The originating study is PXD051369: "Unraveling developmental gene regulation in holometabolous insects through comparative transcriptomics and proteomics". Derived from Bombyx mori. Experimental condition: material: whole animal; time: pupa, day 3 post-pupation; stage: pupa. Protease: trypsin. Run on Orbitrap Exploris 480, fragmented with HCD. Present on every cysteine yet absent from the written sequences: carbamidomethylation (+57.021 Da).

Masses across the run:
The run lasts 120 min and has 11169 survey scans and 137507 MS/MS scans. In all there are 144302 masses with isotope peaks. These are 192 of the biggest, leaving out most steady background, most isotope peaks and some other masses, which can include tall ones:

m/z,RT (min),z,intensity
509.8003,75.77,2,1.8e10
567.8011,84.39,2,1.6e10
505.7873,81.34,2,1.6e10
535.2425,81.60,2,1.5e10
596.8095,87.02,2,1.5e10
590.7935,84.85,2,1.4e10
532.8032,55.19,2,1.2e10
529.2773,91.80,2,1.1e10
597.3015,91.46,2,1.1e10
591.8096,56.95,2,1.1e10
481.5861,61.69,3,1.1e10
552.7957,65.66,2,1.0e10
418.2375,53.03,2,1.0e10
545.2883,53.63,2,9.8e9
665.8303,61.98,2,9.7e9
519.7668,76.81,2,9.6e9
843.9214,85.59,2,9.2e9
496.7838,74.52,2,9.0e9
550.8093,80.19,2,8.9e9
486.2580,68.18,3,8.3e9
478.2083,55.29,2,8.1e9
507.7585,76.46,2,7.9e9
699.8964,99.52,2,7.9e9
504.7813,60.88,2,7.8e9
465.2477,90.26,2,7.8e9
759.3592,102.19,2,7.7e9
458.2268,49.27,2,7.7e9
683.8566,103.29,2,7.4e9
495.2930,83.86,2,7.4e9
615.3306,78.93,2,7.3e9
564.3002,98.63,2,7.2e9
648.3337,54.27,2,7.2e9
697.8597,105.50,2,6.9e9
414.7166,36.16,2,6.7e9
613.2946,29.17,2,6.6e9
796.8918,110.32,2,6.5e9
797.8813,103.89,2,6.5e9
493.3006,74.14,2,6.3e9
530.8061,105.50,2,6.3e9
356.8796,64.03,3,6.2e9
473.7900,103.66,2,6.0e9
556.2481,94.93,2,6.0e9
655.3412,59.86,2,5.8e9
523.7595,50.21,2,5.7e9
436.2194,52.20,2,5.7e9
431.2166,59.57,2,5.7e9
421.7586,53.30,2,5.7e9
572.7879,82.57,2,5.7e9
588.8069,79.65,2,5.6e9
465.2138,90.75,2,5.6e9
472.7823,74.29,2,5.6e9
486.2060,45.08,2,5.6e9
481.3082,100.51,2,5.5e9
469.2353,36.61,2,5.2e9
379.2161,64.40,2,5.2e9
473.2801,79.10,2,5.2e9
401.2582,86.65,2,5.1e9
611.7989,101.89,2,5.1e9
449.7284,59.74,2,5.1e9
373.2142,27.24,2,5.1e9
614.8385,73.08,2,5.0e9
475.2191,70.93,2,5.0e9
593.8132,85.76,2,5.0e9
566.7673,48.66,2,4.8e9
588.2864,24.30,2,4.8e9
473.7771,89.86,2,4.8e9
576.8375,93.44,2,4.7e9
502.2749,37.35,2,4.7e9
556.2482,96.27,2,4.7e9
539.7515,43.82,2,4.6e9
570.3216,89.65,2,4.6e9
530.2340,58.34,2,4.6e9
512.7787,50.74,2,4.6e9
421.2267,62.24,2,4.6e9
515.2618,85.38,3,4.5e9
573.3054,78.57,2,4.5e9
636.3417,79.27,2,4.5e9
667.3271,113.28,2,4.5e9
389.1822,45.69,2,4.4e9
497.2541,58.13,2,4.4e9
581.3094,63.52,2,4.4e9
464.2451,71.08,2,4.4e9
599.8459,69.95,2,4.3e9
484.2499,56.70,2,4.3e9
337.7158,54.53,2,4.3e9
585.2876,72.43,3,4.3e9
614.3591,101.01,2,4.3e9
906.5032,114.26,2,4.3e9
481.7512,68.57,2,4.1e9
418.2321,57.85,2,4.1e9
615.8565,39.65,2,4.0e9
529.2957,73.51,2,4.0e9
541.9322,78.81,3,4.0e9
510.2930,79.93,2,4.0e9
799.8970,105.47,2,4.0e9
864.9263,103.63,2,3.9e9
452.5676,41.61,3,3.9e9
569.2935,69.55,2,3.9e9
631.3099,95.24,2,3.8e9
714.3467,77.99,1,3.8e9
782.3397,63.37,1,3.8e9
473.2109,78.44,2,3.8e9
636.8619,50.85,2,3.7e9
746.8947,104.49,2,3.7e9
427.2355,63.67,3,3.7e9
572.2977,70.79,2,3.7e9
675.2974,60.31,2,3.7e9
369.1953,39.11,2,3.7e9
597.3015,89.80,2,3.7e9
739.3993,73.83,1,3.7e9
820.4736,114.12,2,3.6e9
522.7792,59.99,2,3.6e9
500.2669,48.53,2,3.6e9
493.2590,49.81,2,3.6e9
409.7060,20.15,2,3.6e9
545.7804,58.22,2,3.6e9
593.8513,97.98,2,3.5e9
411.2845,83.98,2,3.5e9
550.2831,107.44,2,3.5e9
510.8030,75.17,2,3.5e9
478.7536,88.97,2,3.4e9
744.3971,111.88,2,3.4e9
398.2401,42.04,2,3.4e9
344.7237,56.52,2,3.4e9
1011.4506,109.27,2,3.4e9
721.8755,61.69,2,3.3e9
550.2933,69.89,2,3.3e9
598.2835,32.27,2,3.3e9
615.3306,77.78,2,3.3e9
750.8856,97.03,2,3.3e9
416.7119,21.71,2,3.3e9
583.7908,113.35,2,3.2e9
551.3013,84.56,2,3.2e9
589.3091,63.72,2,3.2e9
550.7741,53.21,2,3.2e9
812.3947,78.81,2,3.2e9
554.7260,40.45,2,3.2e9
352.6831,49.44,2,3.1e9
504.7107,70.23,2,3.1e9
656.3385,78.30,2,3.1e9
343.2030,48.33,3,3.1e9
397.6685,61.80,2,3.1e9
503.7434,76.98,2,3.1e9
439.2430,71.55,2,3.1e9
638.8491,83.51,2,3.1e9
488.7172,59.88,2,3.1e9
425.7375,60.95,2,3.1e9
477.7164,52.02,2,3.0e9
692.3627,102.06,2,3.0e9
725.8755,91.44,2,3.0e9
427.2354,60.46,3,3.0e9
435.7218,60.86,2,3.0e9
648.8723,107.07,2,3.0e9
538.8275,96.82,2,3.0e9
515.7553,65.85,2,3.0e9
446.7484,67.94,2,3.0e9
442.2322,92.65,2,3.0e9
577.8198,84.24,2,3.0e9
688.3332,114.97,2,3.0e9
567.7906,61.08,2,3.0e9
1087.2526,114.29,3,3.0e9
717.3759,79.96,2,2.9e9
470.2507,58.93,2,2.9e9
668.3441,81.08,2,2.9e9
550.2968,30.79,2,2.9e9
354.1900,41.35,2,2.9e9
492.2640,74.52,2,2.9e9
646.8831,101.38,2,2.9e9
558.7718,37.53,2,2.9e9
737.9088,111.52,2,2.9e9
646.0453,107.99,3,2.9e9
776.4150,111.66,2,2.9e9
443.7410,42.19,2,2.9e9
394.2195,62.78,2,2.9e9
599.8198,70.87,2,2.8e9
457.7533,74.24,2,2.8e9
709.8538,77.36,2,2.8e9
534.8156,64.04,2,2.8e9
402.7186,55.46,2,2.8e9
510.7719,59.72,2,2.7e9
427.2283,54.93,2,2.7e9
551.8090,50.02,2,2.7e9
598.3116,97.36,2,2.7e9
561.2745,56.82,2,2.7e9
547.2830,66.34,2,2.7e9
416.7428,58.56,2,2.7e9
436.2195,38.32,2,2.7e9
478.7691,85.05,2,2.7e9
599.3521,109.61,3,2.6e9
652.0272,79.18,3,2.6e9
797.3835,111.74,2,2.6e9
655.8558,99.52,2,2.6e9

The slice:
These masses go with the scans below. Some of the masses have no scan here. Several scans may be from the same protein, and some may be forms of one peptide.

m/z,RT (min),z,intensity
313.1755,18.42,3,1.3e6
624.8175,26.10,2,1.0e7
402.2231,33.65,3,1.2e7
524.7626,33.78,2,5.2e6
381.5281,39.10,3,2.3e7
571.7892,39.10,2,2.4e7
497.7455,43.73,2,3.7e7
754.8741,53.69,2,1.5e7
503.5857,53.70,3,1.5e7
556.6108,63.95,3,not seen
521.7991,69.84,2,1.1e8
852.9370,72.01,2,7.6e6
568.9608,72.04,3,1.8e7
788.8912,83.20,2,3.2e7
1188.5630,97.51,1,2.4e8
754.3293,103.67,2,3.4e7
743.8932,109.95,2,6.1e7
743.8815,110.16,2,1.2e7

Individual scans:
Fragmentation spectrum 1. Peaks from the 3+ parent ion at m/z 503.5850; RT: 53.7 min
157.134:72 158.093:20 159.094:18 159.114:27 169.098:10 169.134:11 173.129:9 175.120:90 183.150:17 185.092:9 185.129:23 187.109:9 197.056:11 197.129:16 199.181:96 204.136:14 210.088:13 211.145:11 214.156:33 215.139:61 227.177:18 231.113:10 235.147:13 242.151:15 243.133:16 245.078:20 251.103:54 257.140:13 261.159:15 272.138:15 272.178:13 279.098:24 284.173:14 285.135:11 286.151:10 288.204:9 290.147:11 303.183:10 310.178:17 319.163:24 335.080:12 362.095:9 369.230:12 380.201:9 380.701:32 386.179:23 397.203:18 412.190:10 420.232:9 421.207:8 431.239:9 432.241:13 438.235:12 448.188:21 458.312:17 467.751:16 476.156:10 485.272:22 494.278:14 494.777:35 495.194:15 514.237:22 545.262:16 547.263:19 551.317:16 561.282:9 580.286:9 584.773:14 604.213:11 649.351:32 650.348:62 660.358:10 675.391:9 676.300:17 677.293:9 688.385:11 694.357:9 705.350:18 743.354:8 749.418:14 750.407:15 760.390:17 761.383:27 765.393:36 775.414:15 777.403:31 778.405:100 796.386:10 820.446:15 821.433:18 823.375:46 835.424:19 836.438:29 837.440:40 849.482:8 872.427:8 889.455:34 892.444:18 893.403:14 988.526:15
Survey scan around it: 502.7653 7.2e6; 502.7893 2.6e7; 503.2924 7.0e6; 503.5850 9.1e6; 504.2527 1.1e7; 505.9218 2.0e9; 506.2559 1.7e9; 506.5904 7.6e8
Candidates:
#1 LEDYVNSHIQYK - 0.90
From: Nesprin-1 (A0A8R2LZD3)
Ion assignments:
ion	m/z
y2	310.18
y3	438.24
y4	551.32
y5	688.39
y6	775.41
y7	889.46
y8	988.53
b2	243.13
y3-NH3	421.21
y7-NH3	872.43
a2	215.14

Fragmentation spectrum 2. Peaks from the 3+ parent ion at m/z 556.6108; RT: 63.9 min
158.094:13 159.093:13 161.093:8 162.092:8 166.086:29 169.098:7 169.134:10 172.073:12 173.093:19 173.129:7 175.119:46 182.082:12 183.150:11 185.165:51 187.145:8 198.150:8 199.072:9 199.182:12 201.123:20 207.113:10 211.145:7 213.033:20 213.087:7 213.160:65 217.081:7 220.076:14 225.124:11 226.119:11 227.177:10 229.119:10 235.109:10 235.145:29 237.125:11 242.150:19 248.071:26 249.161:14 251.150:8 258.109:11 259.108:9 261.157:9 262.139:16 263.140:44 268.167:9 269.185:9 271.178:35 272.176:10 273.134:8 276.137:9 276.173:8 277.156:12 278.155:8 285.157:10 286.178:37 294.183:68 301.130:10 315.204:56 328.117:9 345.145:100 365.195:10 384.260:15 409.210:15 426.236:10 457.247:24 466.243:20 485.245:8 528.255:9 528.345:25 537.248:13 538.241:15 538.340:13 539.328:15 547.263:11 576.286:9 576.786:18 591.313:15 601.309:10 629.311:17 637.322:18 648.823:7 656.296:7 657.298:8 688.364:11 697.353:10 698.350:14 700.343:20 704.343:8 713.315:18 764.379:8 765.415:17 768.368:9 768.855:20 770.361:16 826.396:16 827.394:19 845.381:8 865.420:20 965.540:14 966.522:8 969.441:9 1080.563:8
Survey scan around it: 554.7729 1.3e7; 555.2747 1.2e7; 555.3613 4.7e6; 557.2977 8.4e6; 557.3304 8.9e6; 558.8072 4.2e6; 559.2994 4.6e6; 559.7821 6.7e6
Candidates:
#1 IQEDTDSLKVEFDK with an M+1 precursor - 0.90
From: Nesprin-1 (A0A8R2LZD3)
Ion assignments:
ion	m/z
y2	262.14
y3	409.21
y4	538.24
y5	637.32
y6	765.42
y8	965.54
y9	1080.56
y10(2+)	591.31
y11(2+)	648.82
b2	242.15
y12-H2O(2+)	704.34
y13-H2O(2+)	768.37
y13-NH3(2+)	768.86
b2-NH3	225.12

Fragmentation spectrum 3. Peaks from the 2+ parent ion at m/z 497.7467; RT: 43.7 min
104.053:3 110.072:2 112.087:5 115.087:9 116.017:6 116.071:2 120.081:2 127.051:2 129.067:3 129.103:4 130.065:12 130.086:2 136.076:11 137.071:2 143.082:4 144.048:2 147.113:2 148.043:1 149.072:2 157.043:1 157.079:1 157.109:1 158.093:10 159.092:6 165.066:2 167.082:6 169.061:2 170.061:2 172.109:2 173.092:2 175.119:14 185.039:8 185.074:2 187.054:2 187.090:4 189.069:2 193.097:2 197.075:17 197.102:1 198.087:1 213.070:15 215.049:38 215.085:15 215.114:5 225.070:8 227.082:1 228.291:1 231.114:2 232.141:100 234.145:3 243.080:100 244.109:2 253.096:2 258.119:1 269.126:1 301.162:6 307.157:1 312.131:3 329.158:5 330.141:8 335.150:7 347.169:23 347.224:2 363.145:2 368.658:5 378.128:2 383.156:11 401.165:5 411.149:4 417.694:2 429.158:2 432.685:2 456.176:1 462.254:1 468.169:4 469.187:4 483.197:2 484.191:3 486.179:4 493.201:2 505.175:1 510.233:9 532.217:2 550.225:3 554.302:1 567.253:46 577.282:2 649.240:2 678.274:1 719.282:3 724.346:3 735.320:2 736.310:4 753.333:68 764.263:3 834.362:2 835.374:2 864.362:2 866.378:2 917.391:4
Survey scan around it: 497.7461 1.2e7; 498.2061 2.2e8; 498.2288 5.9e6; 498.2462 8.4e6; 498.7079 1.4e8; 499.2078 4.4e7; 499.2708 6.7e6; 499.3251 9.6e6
Candidates:
#1 AAQFDDISK - 0.90
From: Nesprin-1 (A0A8R2LZD3)
Ion assignments:
ion	m/z
y1	147.11
y2	234.15
y3	347.22
y4	462.25
y5	577.28
y6	724.35
b2	143.08
y1-H2O	129.10
y1-NH3	130.09
y7-NH3	835.37
a2	115.09
Imm-F	120.08

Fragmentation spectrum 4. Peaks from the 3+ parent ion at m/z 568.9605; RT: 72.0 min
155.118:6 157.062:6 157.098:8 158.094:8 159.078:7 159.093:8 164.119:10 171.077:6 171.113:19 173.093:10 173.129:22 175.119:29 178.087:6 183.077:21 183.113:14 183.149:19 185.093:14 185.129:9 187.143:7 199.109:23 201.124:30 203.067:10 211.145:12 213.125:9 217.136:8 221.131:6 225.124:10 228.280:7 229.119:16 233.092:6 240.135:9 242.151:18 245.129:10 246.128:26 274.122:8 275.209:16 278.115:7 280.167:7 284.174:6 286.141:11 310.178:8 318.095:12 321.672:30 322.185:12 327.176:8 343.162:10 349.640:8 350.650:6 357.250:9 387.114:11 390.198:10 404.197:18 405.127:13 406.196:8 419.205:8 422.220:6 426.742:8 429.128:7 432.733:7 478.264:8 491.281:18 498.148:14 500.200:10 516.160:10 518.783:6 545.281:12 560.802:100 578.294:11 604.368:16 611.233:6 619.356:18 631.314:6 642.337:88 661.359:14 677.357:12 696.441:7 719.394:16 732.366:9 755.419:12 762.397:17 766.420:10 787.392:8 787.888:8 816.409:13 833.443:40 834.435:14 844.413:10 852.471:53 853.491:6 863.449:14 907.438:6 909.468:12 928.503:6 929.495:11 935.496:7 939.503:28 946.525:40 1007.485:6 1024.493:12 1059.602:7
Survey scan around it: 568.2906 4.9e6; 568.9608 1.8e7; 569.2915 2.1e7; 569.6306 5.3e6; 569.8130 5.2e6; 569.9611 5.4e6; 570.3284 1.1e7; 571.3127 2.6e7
Candidates:
#1 IQSDDSLLNDLSEKK - 0.99
From: Nesprin-1 (A0A8R2LZD3)
Ion assignments:
ion	m/z
y2	275.21
y4	491.28
y5	604.37
y6	719.39
y7	833.44
y8	946.53
y9	1059.60
y13(2+)	732.37
b2	242.15
y7-NH3	816.41
y8-H2O	928.50
y8-NH3	929.50
y14-H2O(2+)	787.39
y14-NH3(2+)	787.89
b2-NH3	225.12

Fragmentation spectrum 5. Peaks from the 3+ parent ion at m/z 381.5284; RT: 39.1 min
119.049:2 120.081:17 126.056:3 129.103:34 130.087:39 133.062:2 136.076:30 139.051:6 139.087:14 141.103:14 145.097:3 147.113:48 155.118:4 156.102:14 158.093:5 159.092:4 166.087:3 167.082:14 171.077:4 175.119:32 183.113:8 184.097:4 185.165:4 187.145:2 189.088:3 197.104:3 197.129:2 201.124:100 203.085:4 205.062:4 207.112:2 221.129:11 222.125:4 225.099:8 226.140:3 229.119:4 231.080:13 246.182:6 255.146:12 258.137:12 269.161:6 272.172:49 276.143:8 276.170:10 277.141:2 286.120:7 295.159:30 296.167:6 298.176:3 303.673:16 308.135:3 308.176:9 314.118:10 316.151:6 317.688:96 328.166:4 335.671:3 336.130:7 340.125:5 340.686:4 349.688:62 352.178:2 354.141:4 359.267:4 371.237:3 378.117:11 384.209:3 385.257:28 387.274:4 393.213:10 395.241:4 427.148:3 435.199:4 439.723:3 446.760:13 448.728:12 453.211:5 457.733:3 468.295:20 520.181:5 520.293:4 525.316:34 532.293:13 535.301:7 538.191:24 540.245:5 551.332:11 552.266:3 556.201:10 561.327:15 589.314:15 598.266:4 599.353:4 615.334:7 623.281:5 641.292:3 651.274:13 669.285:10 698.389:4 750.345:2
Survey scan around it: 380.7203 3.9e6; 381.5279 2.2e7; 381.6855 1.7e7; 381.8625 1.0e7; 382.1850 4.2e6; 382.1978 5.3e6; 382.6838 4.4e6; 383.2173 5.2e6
Candidates:
#1 DIESHSDLVK - 0.99
From: Nesprin-1 (A0A8R2LZD3)
Ion assignments:
ion	m/z
y1	147.11
y2	246.18
y3	359.27
y5	561.33
y6	698.39
y7(2+)	393.21
y8(2+)	457.73
b2	229.12
b6	669.29
y1-H2O	129.10
y1-NH3	130.09
y7-H2O(2+)	384.21
y8-H2O(2+)	448.73
b6-H2O	651.27
a2	201.12
a6	641.29
internal-SDL	316.15
internal-ESH-H2O	336.13
internal-HSD	340.13
internal-ESH	354.14
internal-HSDL	453.21

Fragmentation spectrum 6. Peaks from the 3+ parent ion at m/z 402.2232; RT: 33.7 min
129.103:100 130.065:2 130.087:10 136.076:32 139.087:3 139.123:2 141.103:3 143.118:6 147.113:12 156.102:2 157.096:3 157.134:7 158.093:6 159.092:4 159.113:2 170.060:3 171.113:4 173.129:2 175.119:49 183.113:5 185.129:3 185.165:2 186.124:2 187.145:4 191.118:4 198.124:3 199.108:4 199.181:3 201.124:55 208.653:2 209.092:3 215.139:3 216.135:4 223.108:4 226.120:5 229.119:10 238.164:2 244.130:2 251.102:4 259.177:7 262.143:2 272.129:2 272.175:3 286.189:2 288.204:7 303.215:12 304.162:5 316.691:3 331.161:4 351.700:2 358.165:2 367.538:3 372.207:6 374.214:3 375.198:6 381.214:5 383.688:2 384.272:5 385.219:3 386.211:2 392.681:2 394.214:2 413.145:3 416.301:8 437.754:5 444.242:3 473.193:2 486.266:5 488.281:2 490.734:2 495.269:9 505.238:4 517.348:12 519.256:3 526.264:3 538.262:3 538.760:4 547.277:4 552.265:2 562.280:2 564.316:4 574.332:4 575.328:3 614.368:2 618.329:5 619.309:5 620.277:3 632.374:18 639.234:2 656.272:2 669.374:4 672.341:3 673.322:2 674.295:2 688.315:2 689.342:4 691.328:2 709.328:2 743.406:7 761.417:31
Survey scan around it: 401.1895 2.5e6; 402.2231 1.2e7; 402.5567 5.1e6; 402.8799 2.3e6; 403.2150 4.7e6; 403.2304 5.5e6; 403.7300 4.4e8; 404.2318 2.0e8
Candidates:
#1 SKDIEDTLKR - 0.99
From: Nesprin-1 (A0A8R2LZD3)
Ion assignments:
ion	m/z
y1	175.12
y2	303.22
y3	416.30
y3(2+)	208.65
y4	517.35
y4(2+)	259.18
y5	632.37
y5(2+)	316.69
y6	761.42
y6(2+)	381.21
y7(2+)	437.75
y8(2+)	495.27
b2	216.14
b3	331.16
b4	444.24
b6	688.32
y1-NH3	158.09
y2-NH3	286.19
y5-H2O	614.37
y6-H2O	743.41
y6-H2O(2+)	372.21
y8-H2O(2+)	486.27
b2-H2O	198.12
b2-NH3	199.11

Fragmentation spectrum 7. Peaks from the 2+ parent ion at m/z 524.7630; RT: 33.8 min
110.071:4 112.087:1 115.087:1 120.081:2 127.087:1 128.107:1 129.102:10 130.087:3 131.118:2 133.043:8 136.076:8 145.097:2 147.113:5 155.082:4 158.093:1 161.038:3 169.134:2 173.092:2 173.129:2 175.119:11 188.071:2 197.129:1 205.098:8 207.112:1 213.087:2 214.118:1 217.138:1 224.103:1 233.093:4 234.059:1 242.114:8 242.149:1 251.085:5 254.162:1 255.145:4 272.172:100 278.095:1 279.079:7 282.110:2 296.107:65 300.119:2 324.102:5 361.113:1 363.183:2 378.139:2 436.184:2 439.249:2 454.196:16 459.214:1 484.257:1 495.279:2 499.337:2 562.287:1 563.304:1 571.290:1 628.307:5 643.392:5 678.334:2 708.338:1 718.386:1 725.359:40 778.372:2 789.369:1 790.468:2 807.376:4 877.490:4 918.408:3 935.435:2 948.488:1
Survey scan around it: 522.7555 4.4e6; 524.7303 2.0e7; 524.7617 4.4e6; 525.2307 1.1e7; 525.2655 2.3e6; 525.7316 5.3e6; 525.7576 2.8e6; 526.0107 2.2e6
Candidates:
#1 IQEDTDSLK - 0.90
From: Nesprin-1 (A0A8R2LZD3)
Ion assignments:
ion	m/z
y1	147.11
y5	563.30
y6	678.33
y7	807.38
y8	935.44
b2	242.15
y1-H2O	129.10
y1-NH3	130.09
y7-H2O	789.37
y8-NH3	918.41
y8-H2O(2+)	459.21

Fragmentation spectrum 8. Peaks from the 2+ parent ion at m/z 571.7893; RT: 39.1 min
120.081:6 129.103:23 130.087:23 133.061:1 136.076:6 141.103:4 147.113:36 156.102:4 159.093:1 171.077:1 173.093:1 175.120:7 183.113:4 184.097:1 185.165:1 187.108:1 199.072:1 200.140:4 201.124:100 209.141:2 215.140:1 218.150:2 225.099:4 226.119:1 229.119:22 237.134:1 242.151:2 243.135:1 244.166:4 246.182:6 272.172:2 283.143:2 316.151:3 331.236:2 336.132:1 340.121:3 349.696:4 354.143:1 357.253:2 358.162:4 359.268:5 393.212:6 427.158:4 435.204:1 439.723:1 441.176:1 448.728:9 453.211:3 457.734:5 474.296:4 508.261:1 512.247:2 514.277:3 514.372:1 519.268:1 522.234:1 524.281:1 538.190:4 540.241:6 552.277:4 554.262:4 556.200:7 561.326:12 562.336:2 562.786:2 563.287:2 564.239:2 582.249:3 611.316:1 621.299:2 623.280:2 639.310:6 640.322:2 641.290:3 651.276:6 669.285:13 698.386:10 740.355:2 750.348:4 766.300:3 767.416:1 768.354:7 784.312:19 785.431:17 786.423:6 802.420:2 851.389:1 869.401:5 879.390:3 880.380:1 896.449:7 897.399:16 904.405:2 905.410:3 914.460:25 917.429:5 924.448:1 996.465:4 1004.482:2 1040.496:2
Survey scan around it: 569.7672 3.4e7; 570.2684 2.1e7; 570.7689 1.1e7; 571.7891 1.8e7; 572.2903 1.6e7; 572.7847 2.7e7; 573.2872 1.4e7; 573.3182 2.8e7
Same neutral mass as scan 5, at another charge and at about the same time. Shared peaks include scan 5's b6, y1, y2, y3, y5, y6, y7(2+) and y8(2+).
Candidates:
#1 DIESHSDLVK - 0.99
From: Nesprin-1 (A0A8R2LZD3)
Ion assignments:
ion	m/z
y1	147.11
y2	246.18
y3	359.27
y4	474.30
y5	561.33
y6	698.39
y6(2+)	349.70
y7(2+)	393.21
y8	914.46
y8(2+)	457.73
y9(2+)	514.28
b2	229.12
b3	358.16
b5	582.25
b6	669.29
b7	784.31
b8	897.40
b9	996.47
y1-H2O	129.10
y1-NH3	130.09
y8-H2O	896.45
y8-H2O(2+)	448.73
b5-H2O	564.24
b6-H2O	651.28
b7-H2O	766.30
b8-H2O	879.39
a2	201.12
a5	554.26
a6	641.29
a8	869.40
parent-H2O(2+)	562.79
internal-IE-CO	215.14
internal-SH	225.10
internal-IE	243.14
internal-SDL	316.15
internal-ESH-H2O	336.13
internal-ESH	354.14
internal-SHSD	427.16
internal-ESHS	441.18
internal-HSDL	453.21
parent-H2O(2+) isotope	563.29

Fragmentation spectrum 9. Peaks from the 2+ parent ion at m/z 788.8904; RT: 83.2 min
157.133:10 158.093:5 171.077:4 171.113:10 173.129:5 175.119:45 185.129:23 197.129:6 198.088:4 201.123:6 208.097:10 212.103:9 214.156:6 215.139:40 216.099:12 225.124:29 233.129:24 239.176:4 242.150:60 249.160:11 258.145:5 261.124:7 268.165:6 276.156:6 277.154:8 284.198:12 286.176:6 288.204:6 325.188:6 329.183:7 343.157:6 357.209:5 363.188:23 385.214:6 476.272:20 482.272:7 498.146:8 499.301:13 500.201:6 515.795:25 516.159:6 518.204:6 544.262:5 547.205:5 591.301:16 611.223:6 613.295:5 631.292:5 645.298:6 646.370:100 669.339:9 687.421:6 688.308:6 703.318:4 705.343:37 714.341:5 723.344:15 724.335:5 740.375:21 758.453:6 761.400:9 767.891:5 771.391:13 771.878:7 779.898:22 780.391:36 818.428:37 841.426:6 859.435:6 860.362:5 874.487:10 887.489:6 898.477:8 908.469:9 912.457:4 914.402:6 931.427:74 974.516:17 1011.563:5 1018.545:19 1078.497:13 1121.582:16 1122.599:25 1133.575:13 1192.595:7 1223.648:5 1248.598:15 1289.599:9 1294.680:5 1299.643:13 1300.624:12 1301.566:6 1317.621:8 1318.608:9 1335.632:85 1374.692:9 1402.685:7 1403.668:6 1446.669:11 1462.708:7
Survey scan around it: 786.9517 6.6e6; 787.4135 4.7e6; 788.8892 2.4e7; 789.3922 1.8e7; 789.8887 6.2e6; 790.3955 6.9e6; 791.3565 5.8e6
Compared with scan 4, the neutral mass is about 128.09 Da lighter. The peaks in common include scan 4's b2. Shifted by that mass: that scan's y4 to 363.19 (y3 here), y5 to 476.27 (y4 here), y6 to 591.30 (y5 here), y7 to 705.34 (y6 here), y8 to 818.43 (y7 here).
Candidates:
#1 IQSDDSLLNDLSEK - 0.99
From: Nesprin-1 (A0A8R2LZD3)
Ion assignments:
ion	m/z
y2	276.16
y3	363.19
y4	476.27
y5	591.30
y6	705.34
y7	818.43
y9	1018.55
y10	1133.58
y11	1248.60
y12	1335.63
b2	242.15
b3	329.18
y2-H2O	258.15
y12-H2O	1317.62
y12-NH3	1318.61
y13-NH3	1446.67
y13-H2O(2+)	723.34
b2-NH3	225.12
a2	214.16

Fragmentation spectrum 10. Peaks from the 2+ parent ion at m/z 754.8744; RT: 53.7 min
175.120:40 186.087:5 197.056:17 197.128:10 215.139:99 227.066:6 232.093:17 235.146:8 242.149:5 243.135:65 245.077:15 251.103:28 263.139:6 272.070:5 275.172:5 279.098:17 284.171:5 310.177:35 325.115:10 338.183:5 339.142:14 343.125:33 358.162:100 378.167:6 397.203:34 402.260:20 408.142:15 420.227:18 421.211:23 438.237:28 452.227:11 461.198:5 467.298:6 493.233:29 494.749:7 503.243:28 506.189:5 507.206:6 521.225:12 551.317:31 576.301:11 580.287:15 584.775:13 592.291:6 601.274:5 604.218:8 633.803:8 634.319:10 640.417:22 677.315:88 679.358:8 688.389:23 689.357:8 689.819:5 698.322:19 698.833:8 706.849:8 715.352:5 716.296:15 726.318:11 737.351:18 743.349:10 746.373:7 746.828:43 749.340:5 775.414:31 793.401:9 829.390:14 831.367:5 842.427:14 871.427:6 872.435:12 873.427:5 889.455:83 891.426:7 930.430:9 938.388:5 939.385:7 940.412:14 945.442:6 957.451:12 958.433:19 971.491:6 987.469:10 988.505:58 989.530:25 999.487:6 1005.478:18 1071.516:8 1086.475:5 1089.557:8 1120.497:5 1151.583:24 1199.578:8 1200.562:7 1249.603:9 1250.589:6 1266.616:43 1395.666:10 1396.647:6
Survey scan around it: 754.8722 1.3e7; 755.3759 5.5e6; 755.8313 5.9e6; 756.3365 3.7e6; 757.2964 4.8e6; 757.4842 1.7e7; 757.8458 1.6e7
The same neutral mass as scan 1, in a different charge state and at about the same time. Shared peaks include that scan's b2, y2, y3, y4, y5, y6, y7 and y8.
Candidates:
#1 LEDYVNSHIQYK - 0.99
From: Nesprin-1 (A0A8R2LZD3)
Ion assignments:
ion	m/z
y2	310.18
y3	438.24
y4	551.32
y5	688.39
y6	775.41
y7	889.46
y8	988.51
y9	1151.58
y9(2+)	576.30
y10	1266.62
y10(2+)	633.80
y11	1395.67
y11(2+)	698.32
b2	243.14
b3	358.16
b4	521.23
b8	958.43
b9	1071.52
b10	1199.58
y3-H2O	420.23
y3-NH3	421.21
y7-H2O	871.43
y7-NH3	872.44
y8-NH3	971.49
y10-NH3	1249.60
y11-NH3(2+)	689.82
b8-H2O	940.41
a2	215.14
a4	493.23
a8	930.43
parent-NH3(2+)	746.37
internal-ED-H2O	227.07
internal-YV-CO	235.15
internal-IQ	242.15
internal-ED	245.08
internal-DY-CO	251.10
internal-YV	263.14
internal-DY	279.10
internal-SHI	338.18
internal-NSH	339.14
internal-DYV	378.17
internal-EDY	408.14
internal-NSHI	452.23

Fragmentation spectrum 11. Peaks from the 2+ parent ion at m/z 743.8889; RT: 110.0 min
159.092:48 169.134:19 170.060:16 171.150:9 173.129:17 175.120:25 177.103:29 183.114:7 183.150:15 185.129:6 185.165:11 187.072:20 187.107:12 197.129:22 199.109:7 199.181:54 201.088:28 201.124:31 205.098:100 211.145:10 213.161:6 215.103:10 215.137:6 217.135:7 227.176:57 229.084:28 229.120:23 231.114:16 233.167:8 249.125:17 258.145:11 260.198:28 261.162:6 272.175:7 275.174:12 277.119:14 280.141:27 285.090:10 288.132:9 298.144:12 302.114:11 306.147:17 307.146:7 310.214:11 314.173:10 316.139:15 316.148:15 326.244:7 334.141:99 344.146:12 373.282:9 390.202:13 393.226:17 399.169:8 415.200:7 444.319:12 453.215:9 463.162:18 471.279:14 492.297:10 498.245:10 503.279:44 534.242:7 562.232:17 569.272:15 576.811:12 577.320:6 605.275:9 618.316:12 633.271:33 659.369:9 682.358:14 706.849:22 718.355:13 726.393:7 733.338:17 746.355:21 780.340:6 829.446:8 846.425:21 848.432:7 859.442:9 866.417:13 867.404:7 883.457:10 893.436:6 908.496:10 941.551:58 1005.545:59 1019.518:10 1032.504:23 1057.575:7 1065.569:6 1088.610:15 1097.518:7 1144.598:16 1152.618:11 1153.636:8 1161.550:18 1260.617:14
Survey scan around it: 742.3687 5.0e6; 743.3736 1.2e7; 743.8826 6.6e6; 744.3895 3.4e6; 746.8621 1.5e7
Candidates:
#1 LLVEWLDDIDQK - 0.90
From: Nesprin-1 (A0A8R2LZD3)
Ion assignments:
ion	m/z
y2	275.17
y3	390.20
y4	503.28
y5	618.32
y6	733.34
y7	846.43
y8	1032.50
y9	1161.55
y10	1260.62
b2	227.18
b3	326.24
y2-NH3	258.15
y7-NH3(2+)	415.20
a2	199.18
internal-LDD	344.15
Imm-W	159.09

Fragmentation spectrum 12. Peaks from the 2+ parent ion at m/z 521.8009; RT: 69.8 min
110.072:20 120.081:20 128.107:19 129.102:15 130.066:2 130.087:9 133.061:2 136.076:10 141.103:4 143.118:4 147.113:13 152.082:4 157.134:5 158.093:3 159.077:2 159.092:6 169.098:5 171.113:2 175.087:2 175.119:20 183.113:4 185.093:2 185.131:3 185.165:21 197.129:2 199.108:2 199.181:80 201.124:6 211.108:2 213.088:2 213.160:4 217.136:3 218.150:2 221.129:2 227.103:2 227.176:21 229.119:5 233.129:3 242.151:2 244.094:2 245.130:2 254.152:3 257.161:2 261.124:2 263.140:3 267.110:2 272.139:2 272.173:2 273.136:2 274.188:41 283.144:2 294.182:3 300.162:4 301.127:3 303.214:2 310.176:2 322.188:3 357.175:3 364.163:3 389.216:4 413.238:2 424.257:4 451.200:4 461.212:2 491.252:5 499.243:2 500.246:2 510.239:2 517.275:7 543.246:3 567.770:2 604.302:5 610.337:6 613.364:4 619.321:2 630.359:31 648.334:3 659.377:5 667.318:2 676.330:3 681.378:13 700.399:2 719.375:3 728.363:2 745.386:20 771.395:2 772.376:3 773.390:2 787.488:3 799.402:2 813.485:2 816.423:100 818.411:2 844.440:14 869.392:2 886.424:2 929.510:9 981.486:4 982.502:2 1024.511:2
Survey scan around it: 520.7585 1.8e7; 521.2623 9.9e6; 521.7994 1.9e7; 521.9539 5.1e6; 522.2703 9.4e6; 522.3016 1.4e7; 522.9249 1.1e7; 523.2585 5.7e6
Candidates:
#1 LIADLQDVR - 0.99
From: Nesprin-1 (A0A8R2LZD3)
Ion assignments:
ion	m/z
y1	175.12
y2	274.19
y3	389.22
y4	517.28
y5	630.36
y6	745.39
y7	816.42
y8	929.51
b2	227.18
b4	413.24
y1-NH3	158.09
y2-NH3	257.16
y4-NH3	500.25
y6-NH3	728.36
y7-NH3	799.40
a2	199.18
internal-DL-CO	201.12
internal-DL	229.12
internal-LQ	242.15
internal-QD	244.09
internal-DLQ	357.18

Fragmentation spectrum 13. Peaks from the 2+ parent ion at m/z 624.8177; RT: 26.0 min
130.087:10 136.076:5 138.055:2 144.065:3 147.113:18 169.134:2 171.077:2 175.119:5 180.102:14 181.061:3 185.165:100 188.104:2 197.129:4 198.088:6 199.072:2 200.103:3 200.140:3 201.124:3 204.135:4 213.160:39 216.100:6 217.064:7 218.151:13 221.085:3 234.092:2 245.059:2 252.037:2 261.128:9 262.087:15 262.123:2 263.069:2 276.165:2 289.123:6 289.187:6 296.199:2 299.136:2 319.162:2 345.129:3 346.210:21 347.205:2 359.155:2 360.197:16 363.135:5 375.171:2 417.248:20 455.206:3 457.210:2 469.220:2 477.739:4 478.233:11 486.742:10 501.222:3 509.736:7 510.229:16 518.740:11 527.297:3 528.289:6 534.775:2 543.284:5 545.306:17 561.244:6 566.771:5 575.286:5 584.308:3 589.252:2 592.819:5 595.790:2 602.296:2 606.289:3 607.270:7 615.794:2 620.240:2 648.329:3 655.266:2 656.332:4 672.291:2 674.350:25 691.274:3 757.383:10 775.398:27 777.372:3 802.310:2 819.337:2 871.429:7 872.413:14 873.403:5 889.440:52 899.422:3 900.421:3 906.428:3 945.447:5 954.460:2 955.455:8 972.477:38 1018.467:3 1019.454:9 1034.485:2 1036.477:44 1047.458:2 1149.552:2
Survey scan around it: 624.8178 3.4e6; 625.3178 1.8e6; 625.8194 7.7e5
Candidates:
#1 VIM(+15.99)NTEQAGAAK - 0.99
From: Nesprin-1 (A0A8R2LZD3)
Ion assignments:
ion	m/z
y1	147.11
y2	218.15
y3	289.19
y4	346.21
y5	417.25
y6	545.31
y7	674.35
y8	775.40
y9	889.44
y10	1036.48
y10(2+)	518.74
y11	1149.55
b2	213.16
b3	360.20
b5	575.29
y1-NH3	130.09
y2-H2O	200.14
y2-NH3	201.12
y7-H2O	656.33
y8-H2O	757.38
y9-H2O	871.43
y9-NH3	872.41
y10-CH4SO	972.48
y10-H2O	1018.47
y10-NH3	1019.45
y10-CH4SO(2+)	486.74
y10-H2O(2+)	509.74
y10-NH3(2+)	510.23
y11-NH3(2+)	566.77
b3-CH4SO	296.20
b4-NH3	457.21
a2	185.17
parent-CH4SO(2+)	592.82
internal-NT-CO	188.10
internal-NT-H2O	198.09
internal-QA	200.10
internal-NT	216.10
internal-M(+15.99)N-CO	234.09
internal-IM(+15.99)	261.13
internal-M(+15.99)N	262.09
internal-TEQ	359.16
internal-M(+15.99)NT	363.14
internal-IM(+15.99)N	375.17

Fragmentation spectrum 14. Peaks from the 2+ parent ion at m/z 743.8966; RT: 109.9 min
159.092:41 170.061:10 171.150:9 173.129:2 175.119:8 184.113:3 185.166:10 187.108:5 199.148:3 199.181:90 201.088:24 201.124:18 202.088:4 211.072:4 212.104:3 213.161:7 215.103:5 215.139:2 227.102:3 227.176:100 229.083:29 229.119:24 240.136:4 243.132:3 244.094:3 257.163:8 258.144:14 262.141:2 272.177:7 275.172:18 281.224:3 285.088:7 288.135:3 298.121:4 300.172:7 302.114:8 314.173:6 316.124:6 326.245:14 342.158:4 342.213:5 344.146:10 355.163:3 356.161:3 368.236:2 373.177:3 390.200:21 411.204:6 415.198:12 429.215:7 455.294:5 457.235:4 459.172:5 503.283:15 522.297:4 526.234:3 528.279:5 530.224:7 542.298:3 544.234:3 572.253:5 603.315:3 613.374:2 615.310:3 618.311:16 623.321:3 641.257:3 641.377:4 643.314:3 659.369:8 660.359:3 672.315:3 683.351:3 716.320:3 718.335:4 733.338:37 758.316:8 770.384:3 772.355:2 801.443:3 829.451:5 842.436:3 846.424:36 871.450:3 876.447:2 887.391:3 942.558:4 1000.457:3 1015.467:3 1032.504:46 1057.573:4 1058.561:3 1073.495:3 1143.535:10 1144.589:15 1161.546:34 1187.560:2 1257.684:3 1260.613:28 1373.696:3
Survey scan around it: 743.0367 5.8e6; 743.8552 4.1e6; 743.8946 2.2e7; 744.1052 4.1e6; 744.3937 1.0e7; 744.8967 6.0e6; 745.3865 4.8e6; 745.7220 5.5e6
The same precursor as scan 11 and at about the same time. The peaks in common include scan 11's y3, y4, y5, y6, y7, y8, y9 and y10.
Candidates:
#1 LLVEWLDDIDQK - 0.99
From: Nesprin-1 (A0A8R2LZD3)
Ion assignments:
ion	m/z
y2	275.17
y3	390.20
y4	503.28
y5	618.31
y6	733.34
y7	846.42
y8	1032.50
y9	1161.55
y10	1260.61
y11	1373.70
b2	227.18
b3	326.25
y2-H2O	257.16
y2-NH3	258.14
y3-NH3	373.18
y7-NH3(2+)	415.20
y8-NH3	1015.47
y9-H2O	1143.54
a2	199.18
internal-LV-CO	185.17
internal-VE-CO	201.12
internal-LV	213.16
internal-VE	229.12
internal-DQ	244.09
internal-WL-CO	272.18
internal-WL	300.17
internal-LDD	344.15
internal-EWL-H2O	411.20
internal-EWL	429.22
internal-DDID	459.17
internal-LVEW	528.28
internal-WLDD	530.22
Imm-W	159.09

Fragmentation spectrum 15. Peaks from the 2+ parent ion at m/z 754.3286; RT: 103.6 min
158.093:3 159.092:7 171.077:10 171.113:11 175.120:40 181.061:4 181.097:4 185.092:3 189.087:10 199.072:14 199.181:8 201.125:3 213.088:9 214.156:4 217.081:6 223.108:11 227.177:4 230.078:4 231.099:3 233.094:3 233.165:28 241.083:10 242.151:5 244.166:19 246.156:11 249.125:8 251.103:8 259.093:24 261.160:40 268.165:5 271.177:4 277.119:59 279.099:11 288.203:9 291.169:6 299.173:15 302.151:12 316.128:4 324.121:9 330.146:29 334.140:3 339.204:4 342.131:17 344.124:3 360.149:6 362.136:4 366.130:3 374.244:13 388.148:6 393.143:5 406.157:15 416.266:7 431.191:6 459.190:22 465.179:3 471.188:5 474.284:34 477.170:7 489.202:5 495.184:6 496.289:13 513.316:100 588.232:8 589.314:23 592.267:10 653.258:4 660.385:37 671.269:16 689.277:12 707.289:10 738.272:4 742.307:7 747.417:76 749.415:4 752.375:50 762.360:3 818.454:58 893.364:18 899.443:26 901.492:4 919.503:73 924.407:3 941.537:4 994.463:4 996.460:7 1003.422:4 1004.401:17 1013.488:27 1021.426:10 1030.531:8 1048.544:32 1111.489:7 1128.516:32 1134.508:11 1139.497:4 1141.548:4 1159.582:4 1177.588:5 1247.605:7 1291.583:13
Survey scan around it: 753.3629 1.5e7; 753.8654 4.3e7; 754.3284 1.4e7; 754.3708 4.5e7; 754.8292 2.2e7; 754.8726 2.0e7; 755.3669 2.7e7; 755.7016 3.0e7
Candidates:
#1 ESYDNFYDWIR - 0.99
From: Nesprin-1 (A0A8R2LZD3)
Ion assignments:
ion	m/z
y1	175.12
y2	288.20
y3	474.28
y4	589.31
y5	752.38
y6	899.44
y7	1013.49
y8	1128.52
y9	1291.58
b2	217.08
y1-NH3	158.09
y2-NH3	271.18
y7-NH3	996.46
y8-NH3	1111.49
b2-H2O	199.07
b3-H2O	362.14
b6-H2O	738.27
a2	189.09
internal-SYD	366.13
internal-YDN	393.14
internal-YDW	465.18
Imm-W	159.09

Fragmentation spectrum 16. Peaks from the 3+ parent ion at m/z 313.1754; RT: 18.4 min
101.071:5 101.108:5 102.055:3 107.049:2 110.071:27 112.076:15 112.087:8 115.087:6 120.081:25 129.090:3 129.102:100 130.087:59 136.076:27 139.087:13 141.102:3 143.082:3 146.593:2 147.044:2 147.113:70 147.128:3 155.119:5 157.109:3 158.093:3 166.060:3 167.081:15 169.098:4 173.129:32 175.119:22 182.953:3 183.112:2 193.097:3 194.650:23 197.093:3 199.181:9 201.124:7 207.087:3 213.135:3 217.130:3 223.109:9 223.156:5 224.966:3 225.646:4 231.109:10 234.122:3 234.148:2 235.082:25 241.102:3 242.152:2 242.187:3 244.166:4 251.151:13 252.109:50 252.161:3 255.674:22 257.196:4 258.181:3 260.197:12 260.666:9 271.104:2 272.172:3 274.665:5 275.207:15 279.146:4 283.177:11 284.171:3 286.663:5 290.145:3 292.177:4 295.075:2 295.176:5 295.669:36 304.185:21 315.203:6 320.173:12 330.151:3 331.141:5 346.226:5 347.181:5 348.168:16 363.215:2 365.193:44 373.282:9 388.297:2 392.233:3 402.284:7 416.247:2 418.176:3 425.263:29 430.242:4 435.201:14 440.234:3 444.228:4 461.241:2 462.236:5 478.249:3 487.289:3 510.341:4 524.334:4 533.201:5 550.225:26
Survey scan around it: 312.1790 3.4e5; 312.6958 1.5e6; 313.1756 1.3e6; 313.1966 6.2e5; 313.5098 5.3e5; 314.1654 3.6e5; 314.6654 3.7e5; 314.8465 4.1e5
Candidates:
#1 RYDDIKK - 0.95
From: Nesprin-1 (A0A8R2LZD3)
Ion assignments:
ion	m/z
y1	147.11
y2	275.21
y3	388.30
y3(2+)	194.65
y4(2+)	252.16
b2	320.17
b3	435.20
b4	550.23
y1-H2O	129.10
y1-NH3	130.09
y2-H2O	257.20
y2-NH3	258.18
b3-NH3	418.18
b4-NH3	533.20
a2	292.18
Imm-K	101.11
Imm-R-NH3	112.09
Imm-Y	136.08

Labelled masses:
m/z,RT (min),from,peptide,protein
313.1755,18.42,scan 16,RYDDIKK,Nesprin-1 (A0A8R2LZD3)
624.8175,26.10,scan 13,VIM(+15.99)NTEQAGAAK,Nesprin-1 (A0A8R2LZD3)
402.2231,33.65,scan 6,SKDIEDTLKR,Nesprin-1 (A0A8R2LZD3)
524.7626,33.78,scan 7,IQEDTDSLK,Nesprin-1 (A0A8R2LZD3)
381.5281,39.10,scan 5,DIESHSDLVK,Nesprin-1 (A0A8R2LZD3)
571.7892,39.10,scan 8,DIESHSDLVK,Nesprin-1 (A0A8R2LZD3)
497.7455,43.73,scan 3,AAQFDDISK,Nesprin-1 (A0A8R2LZD3)
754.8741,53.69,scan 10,LEDYVNSHIQYK,Nesprin-1 (A0A8R2LZD3)
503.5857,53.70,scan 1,LEDYVNSHIQYK,Nesprin-1 (A0A8R2LZD3)
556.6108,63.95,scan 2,IQEDTDSLKVEFDK with an M+1 precursor,Nesprin-1 (A0A8R2LZD3)
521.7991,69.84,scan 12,LIADLQDVR,Nesprin-1 (A0A8R2LZD3)
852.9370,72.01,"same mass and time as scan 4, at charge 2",IQSDDSLLNDLSEKK,Nesprin-1 (A0A8R2LZD3)
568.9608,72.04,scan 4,IQSDDSLLNDLSEKK,Nesprin-1 (A0A8R2LZD3)
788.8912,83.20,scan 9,IQSDDSLLNDLSEK,Nesprin-1 (A0A8R2LZD3)
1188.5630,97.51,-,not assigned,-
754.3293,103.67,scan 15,ESYDNFYDWIR,Nesprin-1 (A0A8R2LZD3)
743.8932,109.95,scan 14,LLVEWLDDIDQK,Nesprin-1 (A0A8R2LZD3)
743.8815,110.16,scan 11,LLVEWLDDIDQK,Nesprin-1 (A0A8R2LZD3)

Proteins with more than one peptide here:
- Scans 1, 2, 3, 4, 5, 6, 7, 8, 9, 10, 11, 12, 13, 14, 15 and 16: 13 peptides of Nesprin-1 (A0A8R2LZD3). These scans cover residues 5438-5472, 5479-5487, 5491-5517, 5529-5538, 5552-5567 and 5576-5598 of its 16957 residues.